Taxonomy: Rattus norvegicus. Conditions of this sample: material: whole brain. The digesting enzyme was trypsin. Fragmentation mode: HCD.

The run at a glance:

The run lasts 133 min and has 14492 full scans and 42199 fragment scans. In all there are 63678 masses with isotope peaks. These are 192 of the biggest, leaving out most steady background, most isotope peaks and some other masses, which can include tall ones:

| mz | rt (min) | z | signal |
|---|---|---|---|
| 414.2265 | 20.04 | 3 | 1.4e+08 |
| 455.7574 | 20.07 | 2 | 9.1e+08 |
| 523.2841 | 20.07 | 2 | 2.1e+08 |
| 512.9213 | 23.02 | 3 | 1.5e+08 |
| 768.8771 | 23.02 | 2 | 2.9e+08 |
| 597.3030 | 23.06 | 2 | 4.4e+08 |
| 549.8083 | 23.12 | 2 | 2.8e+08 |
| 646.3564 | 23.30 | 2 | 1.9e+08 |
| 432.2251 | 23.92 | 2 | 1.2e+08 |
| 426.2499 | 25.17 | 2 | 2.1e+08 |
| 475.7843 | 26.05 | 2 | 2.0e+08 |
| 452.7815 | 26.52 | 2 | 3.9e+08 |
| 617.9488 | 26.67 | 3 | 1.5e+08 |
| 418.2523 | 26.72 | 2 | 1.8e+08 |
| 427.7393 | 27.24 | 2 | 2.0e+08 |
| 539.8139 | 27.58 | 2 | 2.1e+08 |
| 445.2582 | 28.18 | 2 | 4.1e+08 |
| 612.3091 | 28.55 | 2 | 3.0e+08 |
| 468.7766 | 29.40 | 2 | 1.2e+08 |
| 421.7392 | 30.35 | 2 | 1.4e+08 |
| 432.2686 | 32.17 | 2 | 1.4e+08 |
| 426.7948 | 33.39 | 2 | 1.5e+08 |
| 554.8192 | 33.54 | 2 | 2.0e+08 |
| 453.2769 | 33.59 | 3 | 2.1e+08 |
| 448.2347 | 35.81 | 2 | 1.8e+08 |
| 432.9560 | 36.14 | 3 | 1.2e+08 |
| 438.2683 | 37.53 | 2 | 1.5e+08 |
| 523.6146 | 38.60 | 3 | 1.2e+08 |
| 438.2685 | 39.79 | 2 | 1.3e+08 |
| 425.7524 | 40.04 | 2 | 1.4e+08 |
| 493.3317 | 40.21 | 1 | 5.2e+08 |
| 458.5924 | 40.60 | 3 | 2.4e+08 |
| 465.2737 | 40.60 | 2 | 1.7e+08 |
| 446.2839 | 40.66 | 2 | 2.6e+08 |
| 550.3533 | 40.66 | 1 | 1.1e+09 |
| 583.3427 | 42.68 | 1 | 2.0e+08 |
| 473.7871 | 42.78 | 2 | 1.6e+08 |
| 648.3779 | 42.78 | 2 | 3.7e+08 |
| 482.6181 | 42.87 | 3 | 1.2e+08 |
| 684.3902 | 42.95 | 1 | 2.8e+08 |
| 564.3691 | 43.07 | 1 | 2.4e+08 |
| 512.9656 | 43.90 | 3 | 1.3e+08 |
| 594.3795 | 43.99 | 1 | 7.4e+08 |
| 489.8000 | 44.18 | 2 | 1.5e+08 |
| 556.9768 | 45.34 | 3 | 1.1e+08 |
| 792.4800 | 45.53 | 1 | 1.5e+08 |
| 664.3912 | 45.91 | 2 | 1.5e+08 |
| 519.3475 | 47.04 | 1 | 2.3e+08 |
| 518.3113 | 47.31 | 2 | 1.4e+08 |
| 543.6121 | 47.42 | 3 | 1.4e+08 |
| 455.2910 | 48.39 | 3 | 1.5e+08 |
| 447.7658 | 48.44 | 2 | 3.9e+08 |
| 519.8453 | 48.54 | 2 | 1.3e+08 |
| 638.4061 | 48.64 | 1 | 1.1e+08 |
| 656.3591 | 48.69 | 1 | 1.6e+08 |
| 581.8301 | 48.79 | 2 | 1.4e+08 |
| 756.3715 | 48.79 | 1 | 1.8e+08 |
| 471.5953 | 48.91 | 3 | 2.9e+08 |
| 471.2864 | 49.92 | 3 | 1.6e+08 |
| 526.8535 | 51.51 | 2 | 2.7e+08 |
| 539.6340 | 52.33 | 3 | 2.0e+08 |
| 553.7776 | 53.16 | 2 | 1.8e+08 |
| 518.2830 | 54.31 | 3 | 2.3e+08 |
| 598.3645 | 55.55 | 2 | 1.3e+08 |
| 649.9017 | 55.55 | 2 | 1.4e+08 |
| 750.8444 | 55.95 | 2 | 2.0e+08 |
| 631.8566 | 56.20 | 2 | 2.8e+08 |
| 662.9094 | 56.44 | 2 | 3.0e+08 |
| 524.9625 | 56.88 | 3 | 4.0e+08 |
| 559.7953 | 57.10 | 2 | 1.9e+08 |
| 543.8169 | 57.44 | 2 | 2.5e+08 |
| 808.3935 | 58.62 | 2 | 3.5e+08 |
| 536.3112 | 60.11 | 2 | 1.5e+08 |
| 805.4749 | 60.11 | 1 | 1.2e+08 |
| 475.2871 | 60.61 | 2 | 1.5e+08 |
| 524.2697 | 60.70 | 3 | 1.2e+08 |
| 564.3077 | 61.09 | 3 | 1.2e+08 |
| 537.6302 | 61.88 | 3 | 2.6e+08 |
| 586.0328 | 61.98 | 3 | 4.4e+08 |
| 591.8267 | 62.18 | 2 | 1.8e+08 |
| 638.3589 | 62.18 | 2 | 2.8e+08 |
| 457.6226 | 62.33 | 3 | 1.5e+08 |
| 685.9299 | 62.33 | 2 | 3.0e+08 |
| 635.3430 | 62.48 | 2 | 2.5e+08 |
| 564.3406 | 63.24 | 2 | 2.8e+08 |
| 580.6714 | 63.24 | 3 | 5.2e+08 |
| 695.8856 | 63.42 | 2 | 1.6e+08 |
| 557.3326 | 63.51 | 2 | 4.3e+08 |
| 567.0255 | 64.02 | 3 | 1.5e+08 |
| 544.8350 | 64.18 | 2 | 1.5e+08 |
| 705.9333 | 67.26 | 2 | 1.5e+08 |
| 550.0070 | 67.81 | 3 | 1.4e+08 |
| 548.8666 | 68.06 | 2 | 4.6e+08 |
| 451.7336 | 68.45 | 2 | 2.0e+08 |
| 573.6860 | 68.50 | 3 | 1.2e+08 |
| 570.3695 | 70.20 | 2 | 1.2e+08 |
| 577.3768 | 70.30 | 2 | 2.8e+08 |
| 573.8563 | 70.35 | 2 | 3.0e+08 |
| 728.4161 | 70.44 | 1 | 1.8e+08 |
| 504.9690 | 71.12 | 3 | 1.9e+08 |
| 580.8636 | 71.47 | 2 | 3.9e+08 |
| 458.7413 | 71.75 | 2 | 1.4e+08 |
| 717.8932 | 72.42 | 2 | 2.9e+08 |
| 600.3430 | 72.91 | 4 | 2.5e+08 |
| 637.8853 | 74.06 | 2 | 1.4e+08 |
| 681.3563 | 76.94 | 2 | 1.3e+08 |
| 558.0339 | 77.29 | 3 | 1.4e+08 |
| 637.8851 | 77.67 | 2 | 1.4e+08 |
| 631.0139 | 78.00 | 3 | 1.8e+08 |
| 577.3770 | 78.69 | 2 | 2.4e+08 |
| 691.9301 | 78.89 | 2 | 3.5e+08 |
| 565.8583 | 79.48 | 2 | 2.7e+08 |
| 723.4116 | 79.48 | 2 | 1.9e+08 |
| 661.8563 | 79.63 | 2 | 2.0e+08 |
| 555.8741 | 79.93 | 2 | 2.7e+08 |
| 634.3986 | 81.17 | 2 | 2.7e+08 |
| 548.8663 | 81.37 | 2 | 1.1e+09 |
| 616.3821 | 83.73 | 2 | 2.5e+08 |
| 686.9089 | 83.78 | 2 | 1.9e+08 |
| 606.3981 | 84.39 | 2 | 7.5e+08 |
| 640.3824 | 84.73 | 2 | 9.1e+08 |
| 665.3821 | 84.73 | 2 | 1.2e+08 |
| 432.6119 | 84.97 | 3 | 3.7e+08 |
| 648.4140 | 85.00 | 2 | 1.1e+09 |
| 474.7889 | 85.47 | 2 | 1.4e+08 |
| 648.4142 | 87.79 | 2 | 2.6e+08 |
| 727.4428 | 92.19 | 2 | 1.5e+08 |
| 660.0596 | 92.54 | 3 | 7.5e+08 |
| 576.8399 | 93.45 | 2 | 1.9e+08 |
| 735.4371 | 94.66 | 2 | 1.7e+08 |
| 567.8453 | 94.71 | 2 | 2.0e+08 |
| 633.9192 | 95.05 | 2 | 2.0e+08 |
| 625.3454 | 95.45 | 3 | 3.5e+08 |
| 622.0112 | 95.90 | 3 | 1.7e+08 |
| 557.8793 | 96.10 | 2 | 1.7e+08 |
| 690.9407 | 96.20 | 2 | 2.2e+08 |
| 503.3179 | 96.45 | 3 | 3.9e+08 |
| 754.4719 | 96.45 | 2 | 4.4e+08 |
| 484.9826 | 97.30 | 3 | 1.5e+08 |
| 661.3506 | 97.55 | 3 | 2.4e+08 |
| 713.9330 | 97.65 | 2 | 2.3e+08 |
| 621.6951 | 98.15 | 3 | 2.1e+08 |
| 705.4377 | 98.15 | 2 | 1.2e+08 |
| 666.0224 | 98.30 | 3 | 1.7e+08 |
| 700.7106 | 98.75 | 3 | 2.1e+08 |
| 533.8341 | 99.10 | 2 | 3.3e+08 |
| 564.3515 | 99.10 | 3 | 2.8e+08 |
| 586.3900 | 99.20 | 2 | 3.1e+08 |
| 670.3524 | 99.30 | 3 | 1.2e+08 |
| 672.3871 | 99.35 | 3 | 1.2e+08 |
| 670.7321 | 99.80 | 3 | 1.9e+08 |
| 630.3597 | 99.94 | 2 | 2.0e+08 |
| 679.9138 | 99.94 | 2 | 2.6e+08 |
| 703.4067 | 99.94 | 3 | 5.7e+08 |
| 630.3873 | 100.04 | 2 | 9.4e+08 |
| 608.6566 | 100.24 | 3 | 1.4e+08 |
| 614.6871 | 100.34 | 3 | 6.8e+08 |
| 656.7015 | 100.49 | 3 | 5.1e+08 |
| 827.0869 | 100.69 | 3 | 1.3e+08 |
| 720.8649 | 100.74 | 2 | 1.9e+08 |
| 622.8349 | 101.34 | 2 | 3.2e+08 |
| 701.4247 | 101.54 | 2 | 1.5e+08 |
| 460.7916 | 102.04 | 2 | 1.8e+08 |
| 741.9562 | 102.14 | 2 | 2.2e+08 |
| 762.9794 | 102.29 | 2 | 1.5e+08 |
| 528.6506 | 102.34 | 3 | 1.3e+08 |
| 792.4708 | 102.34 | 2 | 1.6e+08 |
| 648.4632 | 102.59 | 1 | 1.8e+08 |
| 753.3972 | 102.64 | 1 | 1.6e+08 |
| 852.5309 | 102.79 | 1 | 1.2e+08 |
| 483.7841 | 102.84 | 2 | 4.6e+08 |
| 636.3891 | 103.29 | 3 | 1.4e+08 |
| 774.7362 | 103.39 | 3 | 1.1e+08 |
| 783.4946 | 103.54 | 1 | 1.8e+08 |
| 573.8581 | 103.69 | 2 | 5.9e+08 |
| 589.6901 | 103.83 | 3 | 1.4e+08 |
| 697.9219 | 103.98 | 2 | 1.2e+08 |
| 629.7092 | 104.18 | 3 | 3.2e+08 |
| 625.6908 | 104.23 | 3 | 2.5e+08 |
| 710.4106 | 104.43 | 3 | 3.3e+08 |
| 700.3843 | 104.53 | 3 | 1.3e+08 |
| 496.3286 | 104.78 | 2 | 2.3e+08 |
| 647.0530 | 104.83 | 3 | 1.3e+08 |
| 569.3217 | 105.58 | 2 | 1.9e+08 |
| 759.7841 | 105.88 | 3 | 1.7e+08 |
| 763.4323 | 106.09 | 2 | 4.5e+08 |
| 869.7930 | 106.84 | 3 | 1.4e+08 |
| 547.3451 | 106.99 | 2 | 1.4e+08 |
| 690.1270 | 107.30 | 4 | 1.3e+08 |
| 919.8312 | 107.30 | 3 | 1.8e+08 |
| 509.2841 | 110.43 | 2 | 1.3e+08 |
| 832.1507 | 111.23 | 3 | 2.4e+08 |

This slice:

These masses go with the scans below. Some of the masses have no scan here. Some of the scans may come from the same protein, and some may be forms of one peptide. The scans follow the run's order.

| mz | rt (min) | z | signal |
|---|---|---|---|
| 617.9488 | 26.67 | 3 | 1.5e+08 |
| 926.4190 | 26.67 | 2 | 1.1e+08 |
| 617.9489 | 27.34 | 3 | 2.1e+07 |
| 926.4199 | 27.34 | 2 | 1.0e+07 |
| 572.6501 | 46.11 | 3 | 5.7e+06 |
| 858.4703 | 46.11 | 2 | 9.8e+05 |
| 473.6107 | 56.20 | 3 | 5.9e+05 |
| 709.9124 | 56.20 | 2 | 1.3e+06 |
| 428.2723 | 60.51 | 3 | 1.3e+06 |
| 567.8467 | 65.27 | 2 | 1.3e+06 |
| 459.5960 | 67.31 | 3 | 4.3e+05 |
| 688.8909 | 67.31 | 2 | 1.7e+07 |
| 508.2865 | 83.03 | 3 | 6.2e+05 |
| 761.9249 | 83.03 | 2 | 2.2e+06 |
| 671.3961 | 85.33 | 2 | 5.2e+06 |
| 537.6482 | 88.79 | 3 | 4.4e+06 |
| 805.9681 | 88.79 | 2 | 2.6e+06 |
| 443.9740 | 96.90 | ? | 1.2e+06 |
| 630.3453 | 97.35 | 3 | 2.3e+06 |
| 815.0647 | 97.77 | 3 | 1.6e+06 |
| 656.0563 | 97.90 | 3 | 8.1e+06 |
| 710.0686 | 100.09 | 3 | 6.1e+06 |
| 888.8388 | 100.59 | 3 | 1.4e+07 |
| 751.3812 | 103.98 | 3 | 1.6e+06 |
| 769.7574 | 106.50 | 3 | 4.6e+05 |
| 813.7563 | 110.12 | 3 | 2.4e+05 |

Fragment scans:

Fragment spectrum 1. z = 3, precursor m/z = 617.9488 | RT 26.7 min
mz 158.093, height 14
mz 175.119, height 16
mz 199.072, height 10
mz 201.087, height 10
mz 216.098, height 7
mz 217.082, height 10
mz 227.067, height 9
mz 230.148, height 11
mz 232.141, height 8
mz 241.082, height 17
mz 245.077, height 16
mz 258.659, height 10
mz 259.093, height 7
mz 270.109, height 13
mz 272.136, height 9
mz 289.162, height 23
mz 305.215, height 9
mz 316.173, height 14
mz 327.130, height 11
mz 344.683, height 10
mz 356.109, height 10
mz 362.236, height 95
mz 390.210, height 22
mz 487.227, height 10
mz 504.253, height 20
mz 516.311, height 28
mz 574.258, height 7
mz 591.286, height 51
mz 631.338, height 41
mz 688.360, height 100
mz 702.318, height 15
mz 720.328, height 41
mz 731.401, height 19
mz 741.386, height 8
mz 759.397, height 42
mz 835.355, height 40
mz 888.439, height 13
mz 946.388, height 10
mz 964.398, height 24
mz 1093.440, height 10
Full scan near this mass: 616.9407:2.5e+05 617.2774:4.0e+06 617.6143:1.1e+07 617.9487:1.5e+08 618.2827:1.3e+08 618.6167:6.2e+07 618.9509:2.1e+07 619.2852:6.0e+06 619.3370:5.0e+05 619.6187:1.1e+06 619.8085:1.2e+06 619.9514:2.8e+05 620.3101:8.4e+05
Peak identities: y1-NH3+ 158.093 | y1+ 175.119 | internal-ES-H2O 199.072 | internal-AE 201.087 | internal-NT 216.098 | internal-ES 217.082 | internal-ED-H2O 227.067 | y2+ 232.141 | internal-EE-H2O 241.082 | internal-ED 245.077 | internal-EE 259.093 | internal-PGD 270.109 | y3-NH3+ 272.136 | y3+ 289.162 | whole tag 305.215 | internal-PGDG 327.130 | b1+ 362.236 | y4+ 390.210 | y5-NH3+ 487.227 | y5+ 504.253 | b3+ 516.311 | y6-NH3+ 574.258 | y6+ 591.286 | b4+ 631.338 | b5+ 688.360 | y7-H2O+ 702.318 | y7+ 720.328 | a6+ 731.401 | b6-H2O+ 741.386 | b6+ 759.397 | y8+ 835.355 | b7+ 888.439 | y9-H2O+ 946.388 | y9+ 964.398 | y10+ 1093.440
First choice: [TMTpro]-GPGDGAEEDESNTGGR
Confidence in the match: 99%
From: Cell cycle exit and neuronal differentiation protein 1 (Cend1, Q5FVI4)

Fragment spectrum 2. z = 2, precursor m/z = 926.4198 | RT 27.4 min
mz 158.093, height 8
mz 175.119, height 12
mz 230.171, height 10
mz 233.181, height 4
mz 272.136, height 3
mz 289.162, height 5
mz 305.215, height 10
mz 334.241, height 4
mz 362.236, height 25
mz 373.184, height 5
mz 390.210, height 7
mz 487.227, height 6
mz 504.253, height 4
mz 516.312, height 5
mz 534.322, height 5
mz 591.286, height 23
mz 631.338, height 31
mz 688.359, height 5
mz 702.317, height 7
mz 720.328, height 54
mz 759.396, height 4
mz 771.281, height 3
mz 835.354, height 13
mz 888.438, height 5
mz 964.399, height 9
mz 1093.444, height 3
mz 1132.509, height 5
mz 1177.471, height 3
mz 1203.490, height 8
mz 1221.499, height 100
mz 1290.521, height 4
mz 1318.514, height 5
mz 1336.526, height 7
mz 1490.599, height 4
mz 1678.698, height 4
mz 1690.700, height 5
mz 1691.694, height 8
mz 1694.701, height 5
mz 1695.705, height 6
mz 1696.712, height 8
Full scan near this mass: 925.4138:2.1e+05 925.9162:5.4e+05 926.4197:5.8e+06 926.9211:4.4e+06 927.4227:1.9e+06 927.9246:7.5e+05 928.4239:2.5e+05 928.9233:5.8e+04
Same neutral mass as scan 1, at another charge. The peaks in common include scan 1's y3+, y4+, y5+, y6+, y7+, y8+, y9+ and y10+.
Peak identities: y1-NH3+ 158.093 | y1+ 175.119 | y3-NH3+ 272.136 | y3+ 289.162 | whole tag 305.215 | a1+ 334.241 | b1+ 362.236 | y4-NH3+ 373.184 | y4+ 390.210 | y5-NH3+ 487.227 | y5+ 504.253 | b3+ 516.312 | y6+ 591.286 | b4+ 631.338 | b5+ 688.359 | y7-H2O+ 702.317 | y7+ 720.328 | b6+ 759.396 | y8+ 835.354 | b7+ 888.438 | y9+ 964.399 | y10+ 1093.444 | b9+ 1132.509 | y12-H2O+ 1203.490 | y12+ 1221.499 | y13-H2O+ 1318.514 | y13+ 1336.526 | y15+ 1490.599
First choice: [TMTpro]-GPGDGAEEDESNTGGR
Confidence in the match: 99%
From: Cell cycle exit and neuronal differentiation protein 1 (Cend1, Q5FVI4)

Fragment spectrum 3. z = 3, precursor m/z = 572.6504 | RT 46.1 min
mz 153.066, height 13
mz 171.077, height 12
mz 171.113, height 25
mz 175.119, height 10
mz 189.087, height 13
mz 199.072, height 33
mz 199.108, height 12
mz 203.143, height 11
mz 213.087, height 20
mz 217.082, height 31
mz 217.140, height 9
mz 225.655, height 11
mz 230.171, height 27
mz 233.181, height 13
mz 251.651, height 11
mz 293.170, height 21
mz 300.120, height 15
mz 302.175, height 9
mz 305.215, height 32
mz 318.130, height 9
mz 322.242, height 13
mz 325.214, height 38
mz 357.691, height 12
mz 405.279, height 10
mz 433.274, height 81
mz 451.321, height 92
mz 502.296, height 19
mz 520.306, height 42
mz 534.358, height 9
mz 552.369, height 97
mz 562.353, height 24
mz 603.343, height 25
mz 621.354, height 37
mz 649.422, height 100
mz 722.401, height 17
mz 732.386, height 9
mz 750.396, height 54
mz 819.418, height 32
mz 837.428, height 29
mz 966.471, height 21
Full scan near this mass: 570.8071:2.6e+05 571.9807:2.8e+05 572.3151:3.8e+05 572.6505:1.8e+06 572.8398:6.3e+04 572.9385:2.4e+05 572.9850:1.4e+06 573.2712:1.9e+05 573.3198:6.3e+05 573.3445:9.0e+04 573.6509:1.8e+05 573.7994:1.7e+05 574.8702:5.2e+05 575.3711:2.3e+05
Peak identities: internal-ST-H2O 171.077 | internal-TP-CO 171.113 | internal-ST 189.087 | internal-ES-H2O 199.072 | internal-TP 199.108 | internal-ES 217.082 | internal-STE-H2O 300.120 | whole tag 305.215 | internal-STE 318.130 | y3++ 325.214 | a1+ 405.279 | b1+ 433.274 | y1+ 451.321 | b2-H2O+ 502.296 | b2+ 520.306 | y2-H2O+ 534.358 | y2+ 552.369 | b3-H2O+ 603.343 | b3+ 621.354 | y3+ 649.422 | a4+ 722.401 | b4-H2O+ 732.386 | b4+ 750.396 | b5-H2O+ 819.418 | b5+ 837.428 | b6+ 966.471
First choice: [TMTpro]-QSTESETPTK[TMTpro]
Confidence in the match: 99%
From: GRB2-associated binding protein 1 (Gab1, A0ABK0M2Z7)

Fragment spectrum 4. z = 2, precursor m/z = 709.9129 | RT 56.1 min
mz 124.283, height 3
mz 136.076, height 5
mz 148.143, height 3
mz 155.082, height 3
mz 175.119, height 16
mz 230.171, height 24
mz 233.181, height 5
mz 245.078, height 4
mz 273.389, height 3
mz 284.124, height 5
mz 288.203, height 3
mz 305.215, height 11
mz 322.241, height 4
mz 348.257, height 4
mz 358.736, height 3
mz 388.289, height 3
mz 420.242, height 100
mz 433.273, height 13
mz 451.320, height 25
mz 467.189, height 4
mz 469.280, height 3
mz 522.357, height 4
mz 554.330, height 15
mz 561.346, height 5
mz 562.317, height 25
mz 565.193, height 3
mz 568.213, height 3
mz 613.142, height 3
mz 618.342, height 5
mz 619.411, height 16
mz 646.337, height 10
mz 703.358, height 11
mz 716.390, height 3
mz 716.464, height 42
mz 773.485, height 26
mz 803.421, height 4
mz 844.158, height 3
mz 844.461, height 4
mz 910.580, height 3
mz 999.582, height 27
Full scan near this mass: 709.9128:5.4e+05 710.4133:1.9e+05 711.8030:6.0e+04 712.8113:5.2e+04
Peak identities: internal-GP 155.082 | internal-PEG 284.124 | whole tag 305.215 | y4++ 358.736 | b1+ 420.242 | y1+ 451.320 | y2+ 522.357 | a3+ 618.342 | y3+ 619.411 | b3+ 646.337 | b4+ 703.358 | y4+ 716.464 | y5+ 773.485 | y7+ 999.582
First choice: [TMTpro]-DPEGPPAK[TMTpro]
Confidence in the match: 99%
From: F-box only protein 31 (Fbxo31, B2RYN2)

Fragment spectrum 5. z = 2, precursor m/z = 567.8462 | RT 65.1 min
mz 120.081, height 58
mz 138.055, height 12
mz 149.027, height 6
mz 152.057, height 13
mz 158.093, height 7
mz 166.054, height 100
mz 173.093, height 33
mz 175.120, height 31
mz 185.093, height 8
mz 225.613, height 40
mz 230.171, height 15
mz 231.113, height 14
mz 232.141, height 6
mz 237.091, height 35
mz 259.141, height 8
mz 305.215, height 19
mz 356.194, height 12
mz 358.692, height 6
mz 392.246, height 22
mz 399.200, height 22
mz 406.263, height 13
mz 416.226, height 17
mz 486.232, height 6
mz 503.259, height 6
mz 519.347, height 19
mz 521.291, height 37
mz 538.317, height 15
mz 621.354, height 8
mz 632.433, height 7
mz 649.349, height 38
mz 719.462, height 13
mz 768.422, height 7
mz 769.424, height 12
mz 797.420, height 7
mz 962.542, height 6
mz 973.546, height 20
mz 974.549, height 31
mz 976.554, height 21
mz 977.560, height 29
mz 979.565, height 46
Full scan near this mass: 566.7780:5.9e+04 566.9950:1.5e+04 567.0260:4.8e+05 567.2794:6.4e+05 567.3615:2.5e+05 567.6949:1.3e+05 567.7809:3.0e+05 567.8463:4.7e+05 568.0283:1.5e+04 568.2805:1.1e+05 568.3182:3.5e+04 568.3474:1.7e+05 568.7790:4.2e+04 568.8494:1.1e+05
Peak identities: y1-NH3+ 158.093 | y1+ 175.120 | y2+ 232.141 | whole tag 305.215 | y4-NH3+ 399.200 | b1+ 406.263 | y4+ 416.226 | y5-NH3+ 486.232 | y5+ 503.259 | b2+ 519.347 | b3+ 632.433 | b4+ 719.462
First choice: [TMTpro]-TLLSPSGR
Confidence in the match: 99%
From: Cyclin-dependent kinase-like 5 (Cdkl5, A0ABK0LP10)

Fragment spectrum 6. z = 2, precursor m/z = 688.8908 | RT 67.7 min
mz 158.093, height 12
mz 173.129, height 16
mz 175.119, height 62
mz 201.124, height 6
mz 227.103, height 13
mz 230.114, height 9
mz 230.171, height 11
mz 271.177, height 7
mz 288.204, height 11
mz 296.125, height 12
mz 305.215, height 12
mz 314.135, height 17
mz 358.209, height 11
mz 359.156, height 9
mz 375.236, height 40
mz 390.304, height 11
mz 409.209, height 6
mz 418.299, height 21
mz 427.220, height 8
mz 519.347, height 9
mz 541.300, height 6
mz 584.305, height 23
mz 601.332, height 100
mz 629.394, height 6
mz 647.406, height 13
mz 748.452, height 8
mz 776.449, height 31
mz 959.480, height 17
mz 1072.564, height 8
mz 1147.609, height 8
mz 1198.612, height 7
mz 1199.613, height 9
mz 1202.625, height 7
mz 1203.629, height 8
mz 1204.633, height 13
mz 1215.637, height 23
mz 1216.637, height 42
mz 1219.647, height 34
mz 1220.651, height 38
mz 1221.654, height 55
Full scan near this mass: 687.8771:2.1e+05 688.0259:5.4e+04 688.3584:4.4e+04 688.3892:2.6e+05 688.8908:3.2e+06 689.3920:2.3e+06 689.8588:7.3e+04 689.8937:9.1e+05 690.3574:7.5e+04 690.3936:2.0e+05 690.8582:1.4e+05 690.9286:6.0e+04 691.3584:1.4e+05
Peak identities: y1-NH3+ 158.093 | internal-SI-CO 173.129 | y1+ 175.119 | internal-SI 201.124 | internal-EP 227.103 | internal-TQ 230.114 | y2-NH3+ 271.177 | y2+ 288.204 | internal-PES-H2O 296.125 | whole tag 305.215 | internal-PES 314.135 | y3-NH3+ 358.209 | internal-TQE 359.156 | y3+ 375.236 | a1+ 390.304 | b1+ 418.299 | internal-PESI 427.220 | b2+ 519.347 | y5-NH3+ 584.305 | y5+ 601.332 | b3-H2O+ 629.394 | b3+ 647.406 | a4+ 748.452 | b4+ 776.449 | y8+ 959.480
First choice: [TMTpro]-LTQEPESIR
Confidence in the match: 99%
From: Clathrin light chain B (Cltb, P08082)

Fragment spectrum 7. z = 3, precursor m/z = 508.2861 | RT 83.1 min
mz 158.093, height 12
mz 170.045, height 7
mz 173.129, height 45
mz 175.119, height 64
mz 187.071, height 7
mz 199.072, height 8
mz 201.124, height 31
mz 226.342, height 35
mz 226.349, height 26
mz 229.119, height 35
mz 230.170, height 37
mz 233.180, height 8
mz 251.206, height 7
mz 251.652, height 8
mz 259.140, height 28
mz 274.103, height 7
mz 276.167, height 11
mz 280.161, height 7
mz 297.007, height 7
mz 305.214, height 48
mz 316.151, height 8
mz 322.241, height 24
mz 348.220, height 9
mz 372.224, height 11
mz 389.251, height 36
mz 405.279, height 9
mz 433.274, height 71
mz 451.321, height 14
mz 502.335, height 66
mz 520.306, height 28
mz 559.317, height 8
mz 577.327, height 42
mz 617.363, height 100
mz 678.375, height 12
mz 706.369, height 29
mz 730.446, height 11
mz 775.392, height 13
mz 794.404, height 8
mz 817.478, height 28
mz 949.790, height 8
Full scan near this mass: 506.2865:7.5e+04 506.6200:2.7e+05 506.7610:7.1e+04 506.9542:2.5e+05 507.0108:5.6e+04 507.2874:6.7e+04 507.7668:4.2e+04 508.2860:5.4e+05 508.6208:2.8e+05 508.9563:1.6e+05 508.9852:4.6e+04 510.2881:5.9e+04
Peak identities: y1-NH3+ 158.093 | internal-SI-CO 173.129 | y1+ 175.119 | internal-GE 187.071 | internal-SI 201.124 | internal-ID 229.119 | y2-NH3+ 259.140 | internal-SGE 274.103 | y2+ 276.167 | whole tag 305.214 | internal-SID 316.151 | y3-NH3+ 372.224 | y3+ 389.251 | a1+ 405.279 | b1+ 433.274 | y4+ 502.335 | b2+ 520.306 | b3-H2O+ 559.317 | b3+ 577.327 | y5+ 617.363 | a4+ 678.375 | b4+ 706.369 | y6+ 730.446 | b5-H2O+ 775.392 | y7+ 817.478
First choice: [TMTpro]-QSGESIDIITR
Confidence in the match: 99%
From: DNA damage-binding protein 1 (Ddb1, Q9ESW0)

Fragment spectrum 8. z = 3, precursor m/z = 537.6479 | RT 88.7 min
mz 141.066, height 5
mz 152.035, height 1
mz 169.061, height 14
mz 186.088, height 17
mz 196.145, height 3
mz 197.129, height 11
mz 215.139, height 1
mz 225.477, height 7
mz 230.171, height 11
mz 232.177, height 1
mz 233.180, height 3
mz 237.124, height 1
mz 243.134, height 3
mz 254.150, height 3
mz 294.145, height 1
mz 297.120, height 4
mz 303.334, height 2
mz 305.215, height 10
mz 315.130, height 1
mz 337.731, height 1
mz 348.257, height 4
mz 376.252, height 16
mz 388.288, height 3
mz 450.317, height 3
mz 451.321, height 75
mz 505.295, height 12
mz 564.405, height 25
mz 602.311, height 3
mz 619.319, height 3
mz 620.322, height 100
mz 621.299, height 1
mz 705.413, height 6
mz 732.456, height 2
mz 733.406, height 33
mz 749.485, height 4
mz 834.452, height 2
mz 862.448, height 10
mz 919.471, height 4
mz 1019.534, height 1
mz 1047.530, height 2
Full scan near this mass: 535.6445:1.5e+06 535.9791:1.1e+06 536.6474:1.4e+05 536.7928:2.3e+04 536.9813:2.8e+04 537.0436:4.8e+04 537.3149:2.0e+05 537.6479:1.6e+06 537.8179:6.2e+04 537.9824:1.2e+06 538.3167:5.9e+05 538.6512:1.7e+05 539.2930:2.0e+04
Peak identities: internal-GQ 186.088 | internal-LE-CO 215.139 | internal-LE 243.134 | internal-EGQ-H2O 297.120 | whole tag 305.215 | internal-EGQ 315.130 | a1+ 348.257 | b1+ 376.252 | y1+ 451.321 | b2+ 505.295 | y2+ 564.405 | b3-H2O+ 602.311 | b3+ 620.322 | a4+ 705.413 | y4-NH3+ 732.456 | b4+ 733.406 | y4+ 749.485 | a5+ 834.452 | b5+ 862.448 | b6+ 919.471 | a7+ 1019.534 | b7+ 1047.530
First choice: [TMTpro]-AEDLEGQIK[TMTpro]
Confidence in the match: 99%
From: Early endosome antigen 1 (Eea1, A0A8I6AIN6)

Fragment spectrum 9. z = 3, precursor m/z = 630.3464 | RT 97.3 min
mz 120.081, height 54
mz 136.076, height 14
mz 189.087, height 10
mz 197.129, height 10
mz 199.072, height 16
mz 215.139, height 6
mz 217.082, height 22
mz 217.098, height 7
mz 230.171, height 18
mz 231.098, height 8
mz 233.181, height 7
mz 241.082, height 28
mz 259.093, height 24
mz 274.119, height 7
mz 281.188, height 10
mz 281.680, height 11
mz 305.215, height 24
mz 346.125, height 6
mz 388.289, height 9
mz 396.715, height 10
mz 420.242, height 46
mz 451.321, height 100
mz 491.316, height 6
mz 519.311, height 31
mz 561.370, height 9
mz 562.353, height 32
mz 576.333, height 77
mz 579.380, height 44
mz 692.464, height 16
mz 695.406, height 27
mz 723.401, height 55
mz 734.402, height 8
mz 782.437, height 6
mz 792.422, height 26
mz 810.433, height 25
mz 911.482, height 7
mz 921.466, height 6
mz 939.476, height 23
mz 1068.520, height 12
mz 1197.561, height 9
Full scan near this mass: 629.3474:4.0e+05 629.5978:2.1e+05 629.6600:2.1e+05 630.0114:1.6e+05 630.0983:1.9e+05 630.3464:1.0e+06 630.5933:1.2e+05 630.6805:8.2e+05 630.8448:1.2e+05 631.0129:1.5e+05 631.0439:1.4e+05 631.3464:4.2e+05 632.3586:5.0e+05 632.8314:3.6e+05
Peak identities: imm F 120.081 | internal-SE-CO 189.087 | internal-SE-H2O 199.072 | internal-SE 217.082 | internal-EE-CO 231.098 | internal-EE-H2O 241.082 | internal-EE 259.093 | y2-NH3++ 281.680 | whole tag 305.215 | internal-SEE 346.125 | b1+ 420.242 | y1+ 451.321 | a2+ 491.316 | b2+ 519.311 | y2-H2O+ 561.370 | y2-NH3+ 562.353 | b3+ 576.333 | y2+ 579.380 | y3+ 692.464 | a4+ 695.406 | b4+ 723.401 | a5+ 782.437 | b5-H2O+ 792.422 | b5+ 810.433 | a6+ 911.482 | b6-H2O+ 921.466 | b6+ 939.476 | b7+ 1068.520 | b8+ 1197.561
First choice: [TMTpro]-DVGFSEEELQK[TMTpro]
Confidence in the match: 99%
From: RILP-like protein 1 (Rilpl1, D3ZUQ0)

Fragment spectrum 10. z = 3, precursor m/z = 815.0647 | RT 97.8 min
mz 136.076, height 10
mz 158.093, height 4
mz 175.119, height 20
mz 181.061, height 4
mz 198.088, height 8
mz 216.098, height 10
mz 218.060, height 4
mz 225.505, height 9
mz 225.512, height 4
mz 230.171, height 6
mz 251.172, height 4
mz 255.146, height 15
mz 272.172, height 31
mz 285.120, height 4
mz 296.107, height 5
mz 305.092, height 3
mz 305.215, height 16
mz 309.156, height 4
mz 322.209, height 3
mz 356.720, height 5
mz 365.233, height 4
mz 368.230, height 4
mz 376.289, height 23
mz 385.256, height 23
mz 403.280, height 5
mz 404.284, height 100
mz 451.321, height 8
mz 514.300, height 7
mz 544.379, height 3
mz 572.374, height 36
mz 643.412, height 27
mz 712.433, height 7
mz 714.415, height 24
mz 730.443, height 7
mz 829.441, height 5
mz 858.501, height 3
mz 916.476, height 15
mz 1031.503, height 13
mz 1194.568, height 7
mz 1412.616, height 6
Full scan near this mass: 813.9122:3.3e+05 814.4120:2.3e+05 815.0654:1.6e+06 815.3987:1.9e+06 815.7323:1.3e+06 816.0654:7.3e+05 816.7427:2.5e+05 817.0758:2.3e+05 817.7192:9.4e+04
Peak identities: imm Y 136.076 | y1-NH3+ 158.093 | y1+ 175.119 | internal-SQ-H2O 198.088 | internal-SQ 216.098 | internal-GC[Carbamidomethyl] 218.060 | y2-NH3+ 255.146 | y2+ 272.172 | internal-SGC[Carbamidomethyl] 305.092 | whole tag 305.215 | y3-NH3+ 368.230 | a1+ 376.289 | y3+ 385.256 | b1+ 404.284 | y4+ 514.300 | a3+ 544.379 | b3+ 572.374 | b4+ 643.412 | b5-H2O+ 712.433 | y6+ 714.415 | b5+ 730.443 | y7+ 829.441 | b6+ 858.501 | y8+ 916.476 | y9+ 1031.503 | y10+ 1194.568
First choice: [TMTpro]-VPAASQSSGC[Carbamidomethyl]YDSDSLELPR
Confidence in the match: 99%
From: F-box protein 41 (Fbxo41, A0A0G2K9A9)

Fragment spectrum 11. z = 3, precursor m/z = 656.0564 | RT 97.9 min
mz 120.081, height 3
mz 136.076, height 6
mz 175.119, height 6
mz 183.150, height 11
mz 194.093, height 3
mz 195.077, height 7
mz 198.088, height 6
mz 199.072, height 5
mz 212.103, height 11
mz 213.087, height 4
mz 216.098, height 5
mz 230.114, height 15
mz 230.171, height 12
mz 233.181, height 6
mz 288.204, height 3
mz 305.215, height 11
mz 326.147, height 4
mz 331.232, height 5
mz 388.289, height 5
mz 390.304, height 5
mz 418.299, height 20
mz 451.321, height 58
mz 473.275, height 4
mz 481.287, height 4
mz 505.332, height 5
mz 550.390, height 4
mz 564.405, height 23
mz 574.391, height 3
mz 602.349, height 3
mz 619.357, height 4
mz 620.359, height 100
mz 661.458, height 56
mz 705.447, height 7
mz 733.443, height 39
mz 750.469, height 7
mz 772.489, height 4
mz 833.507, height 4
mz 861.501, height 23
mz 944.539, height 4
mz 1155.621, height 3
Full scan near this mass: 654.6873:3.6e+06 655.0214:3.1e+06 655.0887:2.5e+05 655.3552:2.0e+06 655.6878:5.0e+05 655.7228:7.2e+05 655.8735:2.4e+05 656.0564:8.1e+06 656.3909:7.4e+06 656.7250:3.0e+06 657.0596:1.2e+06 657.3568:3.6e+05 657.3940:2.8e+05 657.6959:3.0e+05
Peak identities: internal-QS-H2O 198.088 | internal-QT-H2O 212.103 | internal-QS 216.098 | internal-QT 230.114 | whole tag 305.215 | y3++ 331.232 | a1+ 390.304 | b1+ 418.299 | y1+ 451.321 | b2+ 505.332 | y2+ 564.405 | b3-H2O+ 602.349 | b3+ 620.359 | y3+ 661.458 | a4+ 705.447 | b4+ 733.443 | y4-NH3+ 772.489 | a5+ 833.507 | b5+ 861.501 | b6-H2O+ 944.539
First choice: [TMTpro]-LSDLQTQSQPLK[TMTpro]
Confidence in the match: 99%
From: Cyclin-dependent kinase-like 5 (Cdkl5, A0ABK0LP10)

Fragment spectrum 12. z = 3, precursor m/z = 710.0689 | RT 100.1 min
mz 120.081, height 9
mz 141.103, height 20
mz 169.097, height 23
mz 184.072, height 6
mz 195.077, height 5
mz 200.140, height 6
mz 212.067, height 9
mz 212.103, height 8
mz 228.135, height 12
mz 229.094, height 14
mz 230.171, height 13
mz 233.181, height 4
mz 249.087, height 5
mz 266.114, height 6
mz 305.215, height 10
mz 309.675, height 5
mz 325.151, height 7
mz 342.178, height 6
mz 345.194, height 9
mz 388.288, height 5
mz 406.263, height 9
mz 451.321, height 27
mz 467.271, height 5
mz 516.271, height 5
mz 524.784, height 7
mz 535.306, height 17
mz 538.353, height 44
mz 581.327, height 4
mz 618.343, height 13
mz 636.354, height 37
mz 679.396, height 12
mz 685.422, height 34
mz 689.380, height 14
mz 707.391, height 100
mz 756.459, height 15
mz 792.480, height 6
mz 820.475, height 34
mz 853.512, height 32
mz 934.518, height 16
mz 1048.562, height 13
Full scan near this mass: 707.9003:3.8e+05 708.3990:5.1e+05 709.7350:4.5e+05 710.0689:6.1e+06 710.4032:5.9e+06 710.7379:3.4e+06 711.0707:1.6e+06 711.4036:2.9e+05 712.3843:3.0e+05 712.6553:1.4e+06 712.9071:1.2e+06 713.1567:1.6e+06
Peak identities: imm F 120.081 | internal-PA-CO 141.103 | internal-PA 169.097 | internal-IN-CO 200.140 | internal-NP 212.103 | internal-IN 228.135 | internal-NN 229.094 | whole tag 305.215 | internal-INN 342.178 | b1+ 406.263 | y1+ 451.321 | b2+ 535.306 | y2+ 538.353 | b3-H2O+ 618.343 | b3+ 636.354 | a4+ 679.396 | y3+ 685.422 | b4-H2O+ 689.380 | b4+ 707.391 | y4+ 756.459 | a5+ 792.480 | b5+ 820.475 | y5+ 853.512 | b6+ 934.518 | b7+ 1048.562
First choice: [TMTpro]-TETAINNLNPAFSK[TMTpro]
Confidence in the match: 99%
From: Copine-2 (Cpne2, F1M1L9)

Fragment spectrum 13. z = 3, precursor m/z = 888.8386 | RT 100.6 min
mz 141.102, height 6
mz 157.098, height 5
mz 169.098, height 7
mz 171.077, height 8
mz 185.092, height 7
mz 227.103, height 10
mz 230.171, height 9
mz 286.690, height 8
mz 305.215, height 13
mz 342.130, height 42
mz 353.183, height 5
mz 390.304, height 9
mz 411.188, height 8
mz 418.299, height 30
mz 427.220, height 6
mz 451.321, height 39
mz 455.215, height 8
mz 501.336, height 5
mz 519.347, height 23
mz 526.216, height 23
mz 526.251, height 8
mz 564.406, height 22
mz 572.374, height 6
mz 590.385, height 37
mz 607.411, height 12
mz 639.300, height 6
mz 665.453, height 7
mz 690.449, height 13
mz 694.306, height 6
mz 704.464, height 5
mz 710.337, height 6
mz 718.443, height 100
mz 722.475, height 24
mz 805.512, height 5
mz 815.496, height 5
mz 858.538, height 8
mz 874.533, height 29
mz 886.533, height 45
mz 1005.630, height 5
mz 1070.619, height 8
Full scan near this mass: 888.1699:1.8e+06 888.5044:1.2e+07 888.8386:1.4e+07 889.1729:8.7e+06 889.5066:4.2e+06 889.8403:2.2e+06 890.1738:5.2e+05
Peak identities: internal-PA-CO 141.102 | internal-PS-CO 157.098 | internal-PA 169.098 | internal-PS 185.092 | internal-PE 227.103 | whole tag 305.215 | internal-PED 342.130 | internal-PAPS 353.183 | a1+ 390.304 | internal-PSPE 411.188 | b1+ 418.299 | y1+ 451.321 | internal-PEDL 455.215 | b2-H2O+ 501.336 | b2+ 519.347 | internal-PSPED 526.216 | internal-PEDLA 526.251 | y2+ 564.406 | b3-H2O+ 572.374 | b3+ 590.385 | internal-PSPEDL 639.300 | y3+ 665.453 | a4+ 690.449 | y4-H2O+ 704.464 | b4+ 718.443 | y4+ 722.475 | y5-CH4SO+ 805.512 | b5+ 815.496 | a6+ 858.538 | b6+ 886.533 | y7-CH4SO+ 1005.630 | b8+ 1070.619
First choice: [TMTpro]-LTAQPAPSPEDLALSM[Oxidation]GTIK[TMTpro]
Confidence in the match: 90%
From: Alpha-1-inhibitor 3 (A1i3, P14046) (or a close relative)

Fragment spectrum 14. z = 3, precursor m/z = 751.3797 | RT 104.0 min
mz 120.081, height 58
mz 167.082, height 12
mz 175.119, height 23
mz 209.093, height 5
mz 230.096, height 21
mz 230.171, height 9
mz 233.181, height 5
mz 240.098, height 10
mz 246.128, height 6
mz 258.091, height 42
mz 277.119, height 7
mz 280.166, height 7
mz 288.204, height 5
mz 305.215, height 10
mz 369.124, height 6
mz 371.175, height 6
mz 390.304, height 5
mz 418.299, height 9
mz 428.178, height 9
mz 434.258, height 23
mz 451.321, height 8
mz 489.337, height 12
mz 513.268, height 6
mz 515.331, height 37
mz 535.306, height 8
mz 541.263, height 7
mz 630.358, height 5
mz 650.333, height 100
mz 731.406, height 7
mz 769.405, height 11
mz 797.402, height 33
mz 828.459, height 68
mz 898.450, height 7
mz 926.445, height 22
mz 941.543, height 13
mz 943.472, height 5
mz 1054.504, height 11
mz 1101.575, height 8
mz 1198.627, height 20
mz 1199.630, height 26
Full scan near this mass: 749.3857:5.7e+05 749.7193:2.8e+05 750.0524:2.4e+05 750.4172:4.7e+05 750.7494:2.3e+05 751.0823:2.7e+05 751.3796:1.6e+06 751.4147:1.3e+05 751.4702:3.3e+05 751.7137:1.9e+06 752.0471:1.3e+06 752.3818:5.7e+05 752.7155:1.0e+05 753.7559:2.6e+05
Peak identities: imm F 120.081 | y1+ 175.119 | internal-PC[Carbamidomethyl]-CO 230.096 | internal-PC[Carbamidomethyl] 258.091 | internal-FE 277.119 | y2+ 288.204 | whole tag 305.215 | internal-PC[Carbamidomethyl]L 371.175 | internal-PTDN 428.178 | b1+ 434.258 | y4+ 515.331 | b2+ 535.306 | internal-PTDNL 541.263 | y5+ 630.358 | b3+ 650.333 | y6+ 731.406 | a4+ 769.405 | b4+ 797.402 | y7+ 828.459 | a5+ 898.450 | b5+ 926.445 | y8+ 941.543 | b6+ 1054.504 | y9+ 1101.575 | y10+ 1198.627 | y10+ iso1 1199.630
First choice: [TMTpro]-ETDFEQPC[Carbamidomethyl]LPTDNLLR
Confidence in the match: 99%
From: Ubiquitin carboxyl-terminal hydrolase 10 (Usp10, Q3KR59)

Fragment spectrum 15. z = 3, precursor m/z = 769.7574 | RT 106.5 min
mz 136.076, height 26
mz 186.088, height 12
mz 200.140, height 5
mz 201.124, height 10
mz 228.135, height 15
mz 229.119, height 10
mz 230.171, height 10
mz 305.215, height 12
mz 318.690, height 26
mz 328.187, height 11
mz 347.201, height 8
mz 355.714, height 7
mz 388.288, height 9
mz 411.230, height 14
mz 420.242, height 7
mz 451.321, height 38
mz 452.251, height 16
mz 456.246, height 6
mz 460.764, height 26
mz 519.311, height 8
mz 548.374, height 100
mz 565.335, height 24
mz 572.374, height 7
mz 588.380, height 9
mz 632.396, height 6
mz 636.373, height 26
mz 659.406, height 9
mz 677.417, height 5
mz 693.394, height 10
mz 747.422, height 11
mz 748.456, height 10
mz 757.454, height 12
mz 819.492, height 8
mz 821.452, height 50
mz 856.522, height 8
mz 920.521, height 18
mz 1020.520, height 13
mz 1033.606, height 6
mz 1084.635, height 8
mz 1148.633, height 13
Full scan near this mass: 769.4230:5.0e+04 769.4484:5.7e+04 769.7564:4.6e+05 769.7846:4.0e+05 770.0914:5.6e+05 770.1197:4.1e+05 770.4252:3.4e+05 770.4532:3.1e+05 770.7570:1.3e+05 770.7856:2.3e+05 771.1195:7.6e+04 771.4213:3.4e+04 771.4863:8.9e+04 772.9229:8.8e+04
Peak identities: imm Y 136.076 | whole tag 305.215 | b1+ 420.242 | y1+ 451.321 | b2+ 519.311 | y2+ 588.380 | b3+ 632.396 | b4+ 747.422 | b7+ 1020.520
First choice: [TMTpro]-DVLDSEGYLLFYHK[TMTpro]
Confidence in the match: 99%
From: Ubiquitin carboxyl-terminal hydrolase (Usp22, D3ZTX7)
Another precursor seems to contribute: [TMTpro]-M[Oxidation]IAGQVLDINLAAEPK[TMTpro], charge 3, m/z 769.78; its peaks: y2+ 548.374 | b2+ 565.335 | b3+ 636.373 | y3+ 677.417 | b4+ 693.394 | y4+ 748.456 | y5+ 819.492 | b5+ 821.452 | b6+ 920.521 | b7+ 1033.606 | b8+ 1148.633

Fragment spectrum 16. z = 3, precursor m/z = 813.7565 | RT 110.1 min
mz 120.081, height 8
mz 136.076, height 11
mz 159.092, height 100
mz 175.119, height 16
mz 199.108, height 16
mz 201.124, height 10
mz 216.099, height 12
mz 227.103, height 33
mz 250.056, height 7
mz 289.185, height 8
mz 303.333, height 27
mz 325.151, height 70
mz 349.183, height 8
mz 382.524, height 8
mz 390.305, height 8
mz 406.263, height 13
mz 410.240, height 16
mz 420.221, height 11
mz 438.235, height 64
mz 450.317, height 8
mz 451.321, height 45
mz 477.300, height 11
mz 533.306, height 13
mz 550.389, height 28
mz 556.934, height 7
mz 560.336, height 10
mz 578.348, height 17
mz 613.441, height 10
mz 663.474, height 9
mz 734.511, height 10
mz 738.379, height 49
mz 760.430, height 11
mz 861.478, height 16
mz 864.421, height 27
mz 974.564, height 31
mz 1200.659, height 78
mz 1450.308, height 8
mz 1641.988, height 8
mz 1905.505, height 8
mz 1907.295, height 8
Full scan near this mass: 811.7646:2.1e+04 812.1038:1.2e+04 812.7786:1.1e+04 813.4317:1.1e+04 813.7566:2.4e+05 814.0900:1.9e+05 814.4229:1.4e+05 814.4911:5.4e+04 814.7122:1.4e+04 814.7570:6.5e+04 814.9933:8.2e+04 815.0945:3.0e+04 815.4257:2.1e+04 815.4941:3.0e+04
Peak identities: imm W 159.092 | y1+ 175.119 | internal-PE-CO 199.108 | internal-SL 201.124 | internal-TN 216.099 | internal-PE 227.103 | y3+ 349.183 | b1+ 406.263 | y4+ 420.221 | b2+ 477.300 | y5+ 533.306 | b3-H2O+ 560.336 | b3+ 578.348 | b4+ 738.379 | y7+ 760.430 | y8+ 861.478 | y9+ 974.564 | y11+ 1200.659
First choice: [TMTpro]-TATC[Carbamidomethyl]WSLDPELTNILASSR
Confidence in the match: 99%
From: Angiotensin-converting enzyme (Ace, P47820)

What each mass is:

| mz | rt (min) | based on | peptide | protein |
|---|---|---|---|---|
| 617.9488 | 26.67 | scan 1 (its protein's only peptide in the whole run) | [TMTpro]-GPGDGAEEDESNTGGR | Cend1 (rests on one peptide) |
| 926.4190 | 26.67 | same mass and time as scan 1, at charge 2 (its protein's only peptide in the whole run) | [TMTpro]-GPGDGAEEDESNTGGR | Cend1 (rests on one peptide) |
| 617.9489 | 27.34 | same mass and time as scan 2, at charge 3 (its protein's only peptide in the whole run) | [TMTpro]-GPGDGAEEDESNTGGR | Cend1 (rests on one peptide) |
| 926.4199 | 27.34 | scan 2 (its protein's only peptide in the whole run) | [TMTpro]-GPGDGAEEDESNTGGR | Cend1 (rests on one peptide) |
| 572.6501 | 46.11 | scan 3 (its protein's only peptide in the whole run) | [TMTpro]-QSTESETPTK[TMTpro] | Gab1 (rests on one peptide) |
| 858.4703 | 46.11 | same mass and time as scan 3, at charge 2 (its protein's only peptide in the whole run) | [TMTpro]-QSTESETPTK[TMTpro] | Gab1 (rests on one peptide) |
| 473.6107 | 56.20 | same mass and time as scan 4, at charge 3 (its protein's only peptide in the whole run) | [TMTpro]-DPEGPPAK[TMTpro] | Fbxo31 (rests on one peptide) |
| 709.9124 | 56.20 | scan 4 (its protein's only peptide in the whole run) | [TMTpro]-DPEGPPAK[TMTpro] | Fbxo31 (rests on one peptide) |
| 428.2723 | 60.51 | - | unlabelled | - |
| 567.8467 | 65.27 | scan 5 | [TMTpro]-TLLSPSGR | Cdkl5 |
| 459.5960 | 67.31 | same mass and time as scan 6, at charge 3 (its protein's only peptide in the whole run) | [TMTpro]-LTQEPESIR | Cltb (rests on one peptide) |
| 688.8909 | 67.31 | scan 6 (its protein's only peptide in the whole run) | [TMTpro]-LTQEPESIR | Cltb (rests on one peptide) |
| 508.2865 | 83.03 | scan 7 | [TMTpro]-QSGESIDIITR | Ddb1 |
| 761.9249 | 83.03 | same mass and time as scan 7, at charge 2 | [TMTpro]-QSGESIDIITR | Ddb1 |
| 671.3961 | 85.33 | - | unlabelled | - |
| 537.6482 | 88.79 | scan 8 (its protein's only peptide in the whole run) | [TMTpro]-AEDLEGQIK[TMTpro] | Eea1 (rests on one peptide) |
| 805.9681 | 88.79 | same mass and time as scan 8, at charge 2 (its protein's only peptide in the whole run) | [TMTpro]-AEDLEGQIK[TMTpro] | Eea1 (rests on one peptide) |
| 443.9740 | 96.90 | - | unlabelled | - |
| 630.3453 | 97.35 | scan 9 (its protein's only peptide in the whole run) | [TMTpro]-DVGFSEEELQK[TMTpro] | Rilpl1 (rests on one peptide) |
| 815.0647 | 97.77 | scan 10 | [TMTpro]-VPAASQSSGC[Carbamidomethyl]YDSDSLELPR | Fbxo41 |
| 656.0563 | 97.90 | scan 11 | [TMTpro]-LSDLQTQSQPLK[TMTpro] | Cdkl5 |
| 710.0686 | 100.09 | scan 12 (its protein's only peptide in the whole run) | [TMTpro]-TETAINNLNPAFSK[TMTpro] | Cpne2 (rests on one peptide) |
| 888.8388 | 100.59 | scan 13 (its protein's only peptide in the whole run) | [TMTpro]-LTAQPAPSPEDLALSM[Oxidation]GTIK[TMTpro] | A1i3 (or a close relative) (rests on one peptide) |
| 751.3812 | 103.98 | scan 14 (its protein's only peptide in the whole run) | [TMTpro]-ETDFEQPC[Carbamidomethyl]LPTDNLLR | Usp10 (rests on one peptide) |
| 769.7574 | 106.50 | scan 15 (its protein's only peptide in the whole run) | [TMTpro]-DVLDSEGYLLFYHK[TMTpro] | Usp22 (rests on one peptide) |
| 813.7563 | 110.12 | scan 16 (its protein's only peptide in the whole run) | [TMTpro]-TATC[Carbamidomethyl]WSLDPELTNILASSR | Ace (rests on one peptide) |

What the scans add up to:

- Scans 5 and 11: 2 peptides of Cyclin-dependent kinase-like 5 (Cdkl5, A0ABK0LP10). These scans cover residues 540-547 and 867-878 of its 1001 residues.